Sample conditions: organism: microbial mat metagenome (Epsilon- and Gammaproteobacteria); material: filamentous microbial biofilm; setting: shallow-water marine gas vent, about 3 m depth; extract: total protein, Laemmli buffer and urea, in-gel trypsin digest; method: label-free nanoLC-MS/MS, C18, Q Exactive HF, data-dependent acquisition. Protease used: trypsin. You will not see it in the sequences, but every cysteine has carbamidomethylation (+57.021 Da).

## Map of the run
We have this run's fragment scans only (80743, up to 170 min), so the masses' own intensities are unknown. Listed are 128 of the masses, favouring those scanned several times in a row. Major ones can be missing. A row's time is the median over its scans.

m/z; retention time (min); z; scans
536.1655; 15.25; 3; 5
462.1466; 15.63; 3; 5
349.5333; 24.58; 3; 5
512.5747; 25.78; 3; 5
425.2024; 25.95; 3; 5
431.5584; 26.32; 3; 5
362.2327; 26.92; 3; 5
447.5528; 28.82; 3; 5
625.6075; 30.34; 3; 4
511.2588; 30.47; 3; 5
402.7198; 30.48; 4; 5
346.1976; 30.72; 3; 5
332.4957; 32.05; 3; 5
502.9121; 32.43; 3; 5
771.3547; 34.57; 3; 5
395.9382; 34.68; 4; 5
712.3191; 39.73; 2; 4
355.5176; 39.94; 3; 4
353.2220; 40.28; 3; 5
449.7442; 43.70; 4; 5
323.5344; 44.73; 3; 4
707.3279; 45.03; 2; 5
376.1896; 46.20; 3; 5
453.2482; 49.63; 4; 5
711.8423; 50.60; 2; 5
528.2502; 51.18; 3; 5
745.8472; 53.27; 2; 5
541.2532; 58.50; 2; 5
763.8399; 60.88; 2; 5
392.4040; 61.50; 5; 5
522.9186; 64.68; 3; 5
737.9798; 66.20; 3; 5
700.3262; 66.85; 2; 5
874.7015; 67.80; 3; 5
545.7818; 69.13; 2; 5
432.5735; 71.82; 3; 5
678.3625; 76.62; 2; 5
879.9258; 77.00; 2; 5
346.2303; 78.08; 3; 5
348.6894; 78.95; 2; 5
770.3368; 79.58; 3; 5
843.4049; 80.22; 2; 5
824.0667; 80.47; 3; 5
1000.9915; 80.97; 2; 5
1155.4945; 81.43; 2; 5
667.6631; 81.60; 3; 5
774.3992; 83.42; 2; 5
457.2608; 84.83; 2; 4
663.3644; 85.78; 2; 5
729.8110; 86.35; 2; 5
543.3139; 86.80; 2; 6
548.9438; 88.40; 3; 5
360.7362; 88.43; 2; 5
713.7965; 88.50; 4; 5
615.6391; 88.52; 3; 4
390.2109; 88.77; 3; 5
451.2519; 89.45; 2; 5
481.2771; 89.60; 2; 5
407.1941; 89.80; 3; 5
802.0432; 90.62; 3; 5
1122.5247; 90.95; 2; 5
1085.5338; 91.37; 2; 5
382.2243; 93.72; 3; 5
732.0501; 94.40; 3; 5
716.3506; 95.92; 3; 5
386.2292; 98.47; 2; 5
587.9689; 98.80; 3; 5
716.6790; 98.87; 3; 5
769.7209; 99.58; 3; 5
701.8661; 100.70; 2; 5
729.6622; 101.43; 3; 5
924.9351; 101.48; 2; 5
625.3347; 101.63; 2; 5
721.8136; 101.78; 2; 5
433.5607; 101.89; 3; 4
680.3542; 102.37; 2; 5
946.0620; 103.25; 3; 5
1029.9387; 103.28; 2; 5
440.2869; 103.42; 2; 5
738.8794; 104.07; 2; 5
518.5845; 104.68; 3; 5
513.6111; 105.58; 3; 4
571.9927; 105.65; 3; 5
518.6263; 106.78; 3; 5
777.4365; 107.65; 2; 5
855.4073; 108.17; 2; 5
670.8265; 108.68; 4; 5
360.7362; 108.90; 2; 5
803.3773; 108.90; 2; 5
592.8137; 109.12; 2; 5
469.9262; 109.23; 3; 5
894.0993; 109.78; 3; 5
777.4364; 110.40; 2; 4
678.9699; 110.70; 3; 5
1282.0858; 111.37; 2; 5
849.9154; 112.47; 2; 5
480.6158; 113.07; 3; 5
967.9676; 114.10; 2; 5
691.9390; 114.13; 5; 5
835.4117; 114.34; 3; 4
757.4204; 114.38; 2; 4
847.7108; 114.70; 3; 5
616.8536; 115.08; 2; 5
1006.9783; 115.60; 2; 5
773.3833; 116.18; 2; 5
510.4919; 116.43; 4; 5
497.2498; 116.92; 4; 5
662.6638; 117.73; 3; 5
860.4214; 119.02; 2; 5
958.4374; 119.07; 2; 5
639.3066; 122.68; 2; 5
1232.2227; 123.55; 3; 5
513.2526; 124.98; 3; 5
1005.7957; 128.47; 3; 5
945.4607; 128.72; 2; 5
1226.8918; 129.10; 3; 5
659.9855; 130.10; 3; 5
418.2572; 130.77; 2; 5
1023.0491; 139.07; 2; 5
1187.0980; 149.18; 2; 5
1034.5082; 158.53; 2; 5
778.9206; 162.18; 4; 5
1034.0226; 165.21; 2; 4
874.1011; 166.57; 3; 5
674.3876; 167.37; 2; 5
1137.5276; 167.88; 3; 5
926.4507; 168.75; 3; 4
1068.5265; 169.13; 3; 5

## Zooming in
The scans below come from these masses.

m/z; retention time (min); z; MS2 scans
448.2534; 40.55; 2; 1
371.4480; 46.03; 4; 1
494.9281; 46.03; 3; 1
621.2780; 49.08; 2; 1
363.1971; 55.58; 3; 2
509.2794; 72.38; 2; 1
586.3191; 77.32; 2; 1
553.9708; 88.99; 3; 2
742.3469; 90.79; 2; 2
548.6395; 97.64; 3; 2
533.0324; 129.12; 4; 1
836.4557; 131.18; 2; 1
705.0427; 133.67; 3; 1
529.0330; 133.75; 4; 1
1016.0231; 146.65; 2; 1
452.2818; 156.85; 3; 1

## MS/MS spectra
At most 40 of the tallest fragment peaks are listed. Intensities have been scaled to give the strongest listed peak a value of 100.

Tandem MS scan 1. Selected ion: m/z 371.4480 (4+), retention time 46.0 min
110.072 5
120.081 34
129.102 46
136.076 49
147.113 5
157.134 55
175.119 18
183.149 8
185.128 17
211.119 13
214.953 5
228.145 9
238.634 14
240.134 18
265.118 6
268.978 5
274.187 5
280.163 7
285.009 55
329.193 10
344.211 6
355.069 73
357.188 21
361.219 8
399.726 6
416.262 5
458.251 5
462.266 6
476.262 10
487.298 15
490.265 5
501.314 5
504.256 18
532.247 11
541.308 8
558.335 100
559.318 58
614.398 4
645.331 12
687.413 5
Ion assignments: 175.119: y1 +R; 274.187: y2 +V; 361.219: y3 +S; 462.266: y4 +T; 559.318: y5 +P; 280.163: y5(2+); 687.413: y6 +K; 344.211: y6(2+); 490.265: y8(2+) +YE; 228.145: b2 +AR; 357.188: b3 +E; 504.256: b4 +F; 541.308: y5-H2O; 399.726: y7-H2O(2+); 211.119: b2-NH3; 329.193: a3; 476.262: a4; 120.081: imm(F); 136.076: imm(Y)
Candidate peptides:
* AREFYEKPTSVR	almost certain, 99%

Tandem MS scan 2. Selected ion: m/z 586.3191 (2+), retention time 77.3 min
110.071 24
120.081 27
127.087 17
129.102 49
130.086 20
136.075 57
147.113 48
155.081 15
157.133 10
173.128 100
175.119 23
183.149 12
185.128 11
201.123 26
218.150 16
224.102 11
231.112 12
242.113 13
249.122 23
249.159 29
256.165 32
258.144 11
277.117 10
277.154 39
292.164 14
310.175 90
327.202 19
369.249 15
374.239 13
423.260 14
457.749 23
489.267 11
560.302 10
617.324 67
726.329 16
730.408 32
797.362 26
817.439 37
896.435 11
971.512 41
Ion assignments: 147.113: y1 +K; 374.239: y3 +NI; 489.267: y4 +D; 560.302: y5 +A; 617.324: y6 +G; 730.408: y7 +L; 817.439: y8 +S; 457.749: y9(2+) +P; 971.512: y10 +G; 201.123: b2 +SI; 258.144: b3 +G; 129.102: y1-H2O; 130.086: y1-NH3; 173.128: a2; 127.087: internal-GP-CO; 155.081: internal-GP; 224.102: internal-GPS-H2O; 242.113: internal-GPS
Candidate peptides:
* SIGPSLGADNIK	almost certain, 99%

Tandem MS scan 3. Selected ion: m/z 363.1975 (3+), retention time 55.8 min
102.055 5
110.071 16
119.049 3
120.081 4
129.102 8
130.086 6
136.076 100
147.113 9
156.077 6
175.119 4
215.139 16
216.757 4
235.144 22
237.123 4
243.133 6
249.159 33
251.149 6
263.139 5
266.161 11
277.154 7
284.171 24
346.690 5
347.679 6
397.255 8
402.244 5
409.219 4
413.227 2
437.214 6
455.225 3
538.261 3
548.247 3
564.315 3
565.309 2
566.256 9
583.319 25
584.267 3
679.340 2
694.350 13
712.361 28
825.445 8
Ion assignments: 147.113: y1 +K; 284.171: y2 +H; 397.255: y3 +I; 583.319: y5 +GE; 712.361: y6 +E; 825.445: y7 +L; 413.227: y7(2+); 263.139: b2 +VY; 129.102: y1-H2O; 130.086: y1-NH3; 266.161: y2-H2O; 565.309: y5-H2O; 694.350: y6-H2O; 347.679: y6-H2O(2+); 235.144: a2; 215.139: internal-LE-CO; 243.133: internal-LE; 249.159: internal-YL-CO; 251.149: internal-IH; 277.154: internal-YL; 437.214: internal-GEIH; 102.055: imm(E); 110.071: imm(H); 136.076: imm(Y)
Candidate peptides:
* VYLEGEIHK	almost certain, 99%

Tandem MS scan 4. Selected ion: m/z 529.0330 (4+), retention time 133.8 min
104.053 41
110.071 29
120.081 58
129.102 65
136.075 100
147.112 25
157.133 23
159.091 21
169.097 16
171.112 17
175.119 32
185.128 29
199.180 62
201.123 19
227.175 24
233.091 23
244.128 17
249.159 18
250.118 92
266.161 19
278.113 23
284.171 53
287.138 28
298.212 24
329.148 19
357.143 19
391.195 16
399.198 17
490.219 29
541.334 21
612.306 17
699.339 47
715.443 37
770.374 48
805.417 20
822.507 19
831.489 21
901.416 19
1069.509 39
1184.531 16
Ion assignments: 147.112: y1 +K; 284.171: y2 +H; 399.198: y3 +D; 612.306: y5 +NV; 699.339: y6 +S; 770.374: y7 +A; 901.416: y8 +M; 1069.509: y10 +PA; 1184.531: y11 +D; 805.417: y15(2+); 278.113: b2 +NY; 391.195: b3 +L; 129.102: y1-H2O; 266.161: y2-H2O; 250.118: a2; 157.133: internal-IA-CO; 169.097: internal-PA; 185.128: internal-IA; 199.180: internal-LI-CO; 227.175: internal-LI; 244.128: internal-KD; 298.212: internal-LIA; 104.053: imm(M); 110.071: imm(H); 136.075: imm(Y)
Candidate peptides:
* NYLIALLKDPAMASNVDHK	more likely than not, 70%
* NYLIALIKDPAMASNVDHK	less likely, 30%

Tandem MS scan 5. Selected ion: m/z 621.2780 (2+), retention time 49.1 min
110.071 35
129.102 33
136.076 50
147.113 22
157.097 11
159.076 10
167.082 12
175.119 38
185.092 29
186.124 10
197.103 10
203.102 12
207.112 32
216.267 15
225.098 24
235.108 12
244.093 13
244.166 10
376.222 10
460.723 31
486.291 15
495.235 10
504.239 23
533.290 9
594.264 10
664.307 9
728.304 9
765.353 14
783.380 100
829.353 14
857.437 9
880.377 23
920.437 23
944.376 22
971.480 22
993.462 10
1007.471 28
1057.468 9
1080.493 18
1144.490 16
Ion assignments: 175.119: y1 +R; 728.304: y6; 829.353: y7 +T; 944.376: y8 +D; 1057.468: y9 +I; 1144.490: y10 +S; 185.092: b2 +PS; 664.307: y6-CH4SO; 765.353: y7-CH4SO; 880.377: y8-CH4SO; 993.462: y9-CH4SO; 1080.493: y10-CH4SO; 167.082: b2-H2O; 157.097: a2; 136.076: imm(Y)
Candidate peptides:
* PSIDTGM[Oxidation]GYER	almost certain, 99%

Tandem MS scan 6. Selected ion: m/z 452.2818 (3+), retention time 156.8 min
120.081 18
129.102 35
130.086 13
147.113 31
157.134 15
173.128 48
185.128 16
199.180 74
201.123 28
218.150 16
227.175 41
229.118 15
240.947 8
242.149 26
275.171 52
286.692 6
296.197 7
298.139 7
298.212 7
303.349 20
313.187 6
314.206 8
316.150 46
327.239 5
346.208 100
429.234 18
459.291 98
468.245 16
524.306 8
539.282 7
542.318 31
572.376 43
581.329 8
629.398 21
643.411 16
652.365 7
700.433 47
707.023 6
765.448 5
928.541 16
Ion assignments: 147.113: y1 +K; 218.150: y2 +A; 275.171: y3 +G; 346.208: y4 +A; 459.291: y5 +L; 572.376: y6 +L; 286.692: y6(2+); 629.398: y7 +G; 700.433: y8 +A; 928.541: y10 +DL; 227.175: b2 +LL; 314.206: b3 +S; 542.318: b5 +LD; 129.102: y1-H2O; 130.086: y1-NH3; 201.123: y2-NH3; 296.197: b3-H2O; 524.306: b5-H2O; 765.448: b8-H2O; 199.180: a2; 157.134: internal-LA-CO; 185.128: internal-LA; 229.118: internal-LD; 242.149: internal-LAG; 298.139: internal-SLD-H2O; 298.212: internal-LLA; 313.187: internal-LAGA; 316.150: internal-SLD; 429.234: internal-LSLD
Candidate peptides:
* LLSLDLAGLLAGAK	almost certain, 99%

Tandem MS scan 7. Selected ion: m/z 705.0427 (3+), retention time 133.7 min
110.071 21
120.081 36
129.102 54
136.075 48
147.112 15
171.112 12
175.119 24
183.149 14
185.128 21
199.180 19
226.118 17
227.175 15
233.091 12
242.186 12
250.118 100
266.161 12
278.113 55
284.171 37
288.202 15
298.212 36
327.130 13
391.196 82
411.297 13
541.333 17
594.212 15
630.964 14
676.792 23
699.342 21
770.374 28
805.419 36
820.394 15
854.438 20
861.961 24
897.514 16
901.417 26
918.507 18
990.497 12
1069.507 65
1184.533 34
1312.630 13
Ion assignments: 147.112: y1 +K; 284.171: y2 +H; 699.342: y6; 770.374: y7 +A; 901.417: y8 +M; 1069.507: y10 +PA; 1184.533: y11 +D; 1312.630: y12 +K; 805.419: y15(2+) +ALL; 861.961: y16(2+) +I; 918.507: y17(2+) +L; 278.113: b2 +NY; 391.196: b3 +L; 129.102: y1-H2O; 266.161: y2-H2O; 250.118: a2; 185.128: internal-IA; 199.180: internal-LI-CO; 227.175: internal-LI; 242.186: internal-LK; 298.212: internal-LIA; 411.297: internal-LIAL; 110.071: imm(H); 136.075: imm(Y)
Candidate peptides:
* NYLIALLKDPAMASNVDHK	more likely than not, 70%
* NYLIALIKDPAMASNVDHK	less likely, 30%

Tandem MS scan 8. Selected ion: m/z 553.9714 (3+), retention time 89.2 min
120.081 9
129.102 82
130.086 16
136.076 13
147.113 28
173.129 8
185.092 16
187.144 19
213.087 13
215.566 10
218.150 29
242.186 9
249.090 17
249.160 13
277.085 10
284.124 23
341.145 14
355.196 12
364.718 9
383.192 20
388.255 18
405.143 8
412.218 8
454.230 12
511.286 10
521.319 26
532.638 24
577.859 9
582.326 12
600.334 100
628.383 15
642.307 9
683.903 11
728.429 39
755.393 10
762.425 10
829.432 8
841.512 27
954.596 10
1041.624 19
Ion assignments: 147.113: y1 +K; 218.150: y2 +A; 388.255: y4 +AV; 600.334: y6 +PD; 728.429: y7 +K; 364.718: y7(2+); 841.512: y8 +I; 954.596: y9 +I; 1041.624: y10 +S; 521.319: y10(2+); 577.859: y11(2+) +L; 628.383: y12(2+) +T; 277.085: b2 +M[Oxidation]E; 405.143: b3 +Q; 129.102: y1-H2O; 130.086: y1-NH3; 582.326: y6-H2O; 683.903: y13-NH3(2+); 213.087: b2-CH4SO; 341.145: b3-CH4SO; 642.307: b6-CH4SO; 755.393: b7-CH4SO; 249.090: a2; 532.638: precursor-CH4SO(3+); 242.186: internal-IK; 284.124: internal-PDA; 383.192: internal-PDAV; 412.218: internal-KPDA; 454.230: internal-PDAVA
Candidate peptides:
* M[Oxidation]EQTLSIIKPDAVAK	almost certain, 99%

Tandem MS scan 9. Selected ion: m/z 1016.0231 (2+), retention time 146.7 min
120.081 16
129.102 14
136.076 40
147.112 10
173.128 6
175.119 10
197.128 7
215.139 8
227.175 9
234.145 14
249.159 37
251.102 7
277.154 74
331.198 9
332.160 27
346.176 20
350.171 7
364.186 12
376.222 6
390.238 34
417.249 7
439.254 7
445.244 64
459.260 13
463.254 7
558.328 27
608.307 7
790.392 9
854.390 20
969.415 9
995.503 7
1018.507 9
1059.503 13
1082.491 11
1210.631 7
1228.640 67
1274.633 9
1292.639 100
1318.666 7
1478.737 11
Ion assignments: 147.112: y1 +K; 854.390: y8; 969.415: y9 +D; 1082.491: y10 +L; 1292.639: y12 +PI; 1478.737: y14 +SV; 277.154: b2 +YL; 390.238: b3 +L; 129.102: y1-H2O; 1274.633: y12-H2O; 249.159: a2; 197.128: internal-VP; 215.139: internal-LT; 227.175: internal-LL; 251.102: internal-YS; 332.160: internal-YSV-H2O; 346.176: internal-LYS-H2O; 350.171: internal-YSV; 364.186: internal-LYS; 439.254: internal-PILD; 463.254: internal-LYSV; 136.076: imm(Y)
Candidate peptides:
* YLLYSVPILDGSM[Dioxidation]LTDAK	less likely, 35%
* something else	more likely than not, 65%

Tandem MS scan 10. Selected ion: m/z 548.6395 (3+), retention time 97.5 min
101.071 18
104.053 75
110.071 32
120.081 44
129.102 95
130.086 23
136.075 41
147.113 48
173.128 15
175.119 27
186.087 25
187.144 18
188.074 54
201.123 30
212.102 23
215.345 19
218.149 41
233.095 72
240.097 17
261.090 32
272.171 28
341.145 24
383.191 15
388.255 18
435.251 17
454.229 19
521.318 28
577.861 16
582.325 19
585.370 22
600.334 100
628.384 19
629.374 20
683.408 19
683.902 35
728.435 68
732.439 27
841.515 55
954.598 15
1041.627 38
Compared with scan 8, the neutral mass is about 16.00 Da lighter. The peaks in common include that scan's y6, y7, y8, y9, y10, y10(2+), y11(2+) and y12(2+). Moved by the same mass: that scan's b2 to 261.090.
Ion assignments: 147.113: y1 +K; 218.149: y2 +A; 388.255: y4 +AV; 600.334: y6 +PD; 728.435: y7 +K; 841.515: y8 +I; 954.598: y9 +I; 1041.627: y10 +S; 521.318: y10(2+); 577.861: y11(2+) +L; 628.384: y12(2+) +T; 261.090: b2 +ME; 129.102: y1-H2O; 130.086: y1-NH3; 201.123: y2-NH3; 582.325: y6-H2O; 683.408: y13-H2O(2+); 683.902: y13-NH3(2+); 233.095: a2; 383.191: internal-PDAV; 454.229: internal-PDAVA; 101.071: imm(Q); 104.053: imm(M)
Candidate peptides:
* MEQTLSIIKPDAVAK	almost certain, 99%

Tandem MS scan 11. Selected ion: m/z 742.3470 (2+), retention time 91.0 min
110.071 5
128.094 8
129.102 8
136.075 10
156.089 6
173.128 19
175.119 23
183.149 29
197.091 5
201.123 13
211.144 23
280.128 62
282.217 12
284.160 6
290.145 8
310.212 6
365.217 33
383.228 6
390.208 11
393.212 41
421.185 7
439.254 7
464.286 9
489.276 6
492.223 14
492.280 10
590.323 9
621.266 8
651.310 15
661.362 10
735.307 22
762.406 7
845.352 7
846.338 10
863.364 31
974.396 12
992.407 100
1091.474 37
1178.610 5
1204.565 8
Ion assignments: 175.119: y1 +R; 290.145: y2 +D; 421.185: y3 +M; 492.223: y4 +A; 621.266: y5 +E; 735.307: y6 +N; 863.364: y7 +Q; 992.407: y8 +E; 1091.474: y9 +V; 1204.565: y10 +L; 651.310: y11(2+) +P; 280.128: b3 +[Gln->pyro-Glu]-QAP; 393.212: b4 +L; 492.280: b5 +V; 845.352: y7-H2O; 846.338: y7-NH3; 974.396: y8-H2O; 365.217: a4; 464.286: a5; 183.149: internal-PL-CO; 211.144: internal-PL; 310.212: internal-PLV; 439.254: internal-PLVE
Candidate peptides:
* [Gln->pyro-Glu]-QAPLVEQNEAMDR	almost certain, 99%

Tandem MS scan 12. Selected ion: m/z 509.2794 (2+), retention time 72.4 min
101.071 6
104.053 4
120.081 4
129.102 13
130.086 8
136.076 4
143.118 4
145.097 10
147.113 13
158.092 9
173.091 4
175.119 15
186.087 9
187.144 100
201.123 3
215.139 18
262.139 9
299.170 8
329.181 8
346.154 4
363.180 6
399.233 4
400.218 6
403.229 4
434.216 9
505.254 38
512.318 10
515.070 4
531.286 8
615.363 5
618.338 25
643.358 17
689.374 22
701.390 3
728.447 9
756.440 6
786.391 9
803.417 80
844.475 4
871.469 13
Ion assignments: 175.119: y1 +R; 363.180: y3 +GM; 434.216: y4 +A; 505.254: y5 +A; 618.338: y6 +I; 689.374: y7 +A; 803.417: y8 +N; 215.139: b2 +TI; 329.181: b3 +N; 400.218: b4 +A; 158.092: y1-NH3; 346.154: y3-NH3; 786.391: y8-NH3; 187.144: a2; 186.087: internal-NA; 299.170: internal-INA; 104.053: imm(M)
Candidate peptides:
* TINAIAAGMR	almost certain, 99%

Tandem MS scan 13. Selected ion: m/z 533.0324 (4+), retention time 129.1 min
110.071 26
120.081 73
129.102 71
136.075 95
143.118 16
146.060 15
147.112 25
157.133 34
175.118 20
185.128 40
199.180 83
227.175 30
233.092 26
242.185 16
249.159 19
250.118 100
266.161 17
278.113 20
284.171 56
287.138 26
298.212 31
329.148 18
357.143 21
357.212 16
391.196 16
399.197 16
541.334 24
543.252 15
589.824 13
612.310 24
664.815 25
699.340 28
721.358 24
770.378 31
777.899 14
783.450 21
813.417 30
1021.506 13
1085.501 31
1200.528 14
Ion assignments: 147.112: y1 +K; 284.171: y2 +H; 399.197: y3 +D; 612.310: y5 +NV; 699.340: y6 +S; 770.378: y7 +A; 1085.501: y10 +PAM[Oxidation]; 543.252: y10(2+); 1200.528: y11 +D; 664.815: y12(2+) +K; 721.358: y13(2+) +L; 777.899: y14(2+) +L; 813.417: y15(2+) +A; 278.113: b2 +NY; 391.196: b3 +L; 129.102: y1-H2O; 266.161: y2-H2O; 1021.506: y10-CH4SO; 250.118: a2; 157.133: internal-IA-CO; 185.128: internal-IA; 199.180: internal-LI-CO; 227.175: internal-LI; 242.185: internal-LK; 298.212: internal-LIA; 357.212: internal-LKD; 110.071: imm(H); 136.075: imm(Y)
Candidate peptides:
* NYLIALLKDPAM[Oxidation]ASNVDHK	more likely than not, 70%
* NYLIALIKDPAM[Oxidation]ASNVDHK	less likely, 30%

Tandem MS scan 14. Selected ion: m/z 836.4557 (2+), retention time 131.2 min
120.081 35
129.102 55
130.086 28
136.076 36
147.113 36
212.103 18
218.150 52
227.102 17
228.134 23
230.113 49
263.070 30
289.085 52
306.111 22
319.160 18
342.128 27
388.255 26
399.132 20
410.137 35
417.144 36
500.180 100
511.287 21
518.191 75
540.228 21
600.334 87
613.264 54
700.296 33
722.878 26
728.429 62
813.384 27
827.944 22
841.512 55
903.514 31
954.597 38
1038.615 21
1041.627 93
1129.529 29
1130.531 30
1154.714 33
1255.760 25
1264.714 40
Against scan 10, the neutral mass is about 28.00 Da heavier. Shared peaks include that scan's y1, y2, y4, y6, y7, y8, y9 and y10. Moved by the same mass: scan 10's b2 to 289.085.
Ion assignments: 147.113: y1 +K; 218.150: y2 +A; 388.255: y4 +AV; 600.334: y6 +PD; 728.429: y7 +K; 841.512: y8 +I; 954.597: y9 +I; 1041.627: y10 +S; 1154.714: y11 +L; 1255.760: y12 +T; 289.085: b2 +[Formyl]-ME; 417.144: b3 +Q; 518.191: b4 +T; 129.102: y1-H2O; 130.086: y1-NH3; 399.132: b3-H2O; 500.180: b4-H2O; 613.264: b5-H2O; 700.296: b6-H2O; 813.384: b7-H2O; 827.944: precursor-NH3(2+); 212.103: internal-QT-H2O; 230.113: internal-QT
Candidate peptides:
* [Formyl]-MEQTLSIIKPDAVAK	highly likely, 85%
* something else	less likely, 15%

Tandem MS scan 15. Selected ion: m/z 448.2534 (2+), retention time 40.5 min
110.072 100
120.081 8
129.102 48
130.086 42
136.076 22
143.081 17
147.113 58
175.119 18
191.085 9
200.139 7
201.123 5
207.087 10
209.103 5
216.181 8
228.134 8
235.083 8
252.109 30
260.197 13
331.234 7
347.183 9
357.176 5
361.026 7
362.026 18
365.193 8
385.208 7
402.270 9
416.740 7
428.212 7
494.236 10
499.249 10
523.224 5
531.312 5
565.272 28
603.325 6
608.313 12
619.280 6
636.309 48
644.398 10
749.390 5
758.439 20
Ion assignments: 147.113: y1 +K; 260.197: y2 +I; 331.234: y3 +A; 402.270: y4 +A; 531.312: y5 +E; 644.398: y6 +I; 758.439: y7 +N; 252.109: b2 +HN; 365.193: b3 +I; 494.236: b4 +E; 565.272: b5 +A; 636.309: b6 +A; 749.390: b7 +I; 129.102: y1-H2O; 130.086: y1-NH3; 235.083: b2-NH3; 347.183: b3-H2O; 619.280: b6-NH3; 608.313: a6; 143.081: internal-AA; 200.139: internal-NI-CO; 228.134: internal-NI; 357.176: internal-NIE; 385.208: internal-IEAA; 428.212: internal-NIEA; 110.072: imm(H)
Candidate peptides:
* HNIEAAIK	almost certain, 99%

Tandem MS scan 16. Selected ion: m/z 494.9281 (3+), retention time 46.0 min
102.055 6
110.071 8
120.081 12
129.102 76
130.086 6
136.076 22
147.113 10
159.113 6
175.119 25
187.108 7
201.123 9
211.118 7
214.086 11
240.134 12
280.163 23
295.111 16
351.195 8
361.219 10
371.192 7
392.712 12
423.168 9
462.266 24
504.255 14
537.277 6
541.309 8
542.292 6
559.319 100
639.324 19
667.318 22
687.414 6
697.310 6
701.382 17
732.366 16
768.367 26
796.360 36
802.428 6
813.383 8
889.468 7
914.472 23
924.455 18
The same neutral mass as scan 1, at another charge and at about the same time. Recurring here: that scan's b4, y1, y3, y4, y5, y5(2+) and y6.
Ion assignments: 175.119: y1 +R; 361.219: y3 +SV; 462.266: y4 +T; 559.319: y5 +P; 280.163: y5(2+); 687.414: y6 +K; 504.255: b4; 667.318: b5 +Y; 796.360: b6 +E; 924.455: b7 +K; 541.309: y5-H2O; 542.292: y5-NH3; 211.118: b2-NH3; 639.324: a5; 768.367: a6; 159.113: internal-SV-CO; 187.108: internal-SV; 102.055: imm(E); 120.081: imm(F); 136.076: imm(Y)
Candidate peptides:
* AREFYEKPTSVR	almost certain, 99%

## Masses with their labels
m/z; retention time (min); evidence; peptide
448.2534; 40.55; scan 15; HNIEAAIK
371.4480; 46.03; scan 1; AREFYEKPTSVR
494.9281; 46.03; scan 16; AREFYEKPTSVR
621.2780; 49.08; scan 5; PSIDTGM[Oxidation]GYER
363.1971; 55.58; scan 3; VYLEGEIHK
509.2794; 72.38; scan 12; TINAIAAGMR
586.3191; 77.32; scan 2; SIGPSLGADNIK
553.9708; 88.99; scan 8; M[Oxidation]EQTLSIIKPDAVAK
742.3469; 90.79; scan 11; [Gln->pyro-Glu]-QAPLVEQNEAMDR
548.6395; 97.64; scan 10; MEQTLSIIKPDAVAK
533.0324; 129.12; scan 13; NYLIALLKDPAM[Oxidation]ASNVDHK (I or L uncertain)
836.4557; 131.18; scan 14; [Formyl]-MEQTLSIIKPDAVAK
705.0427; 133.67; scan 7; NYLIALLKDPAMASNVDHK (I or L uncertain)
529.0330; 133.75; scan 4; NYLIALLKDPAMASNVDHK (I or L uncertain)
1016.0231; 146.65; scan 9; YLLYSVPILDGSM[Dioxidation]LTDAK (only a guess)
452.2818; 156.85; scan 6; LLSLDLAGLLAGAK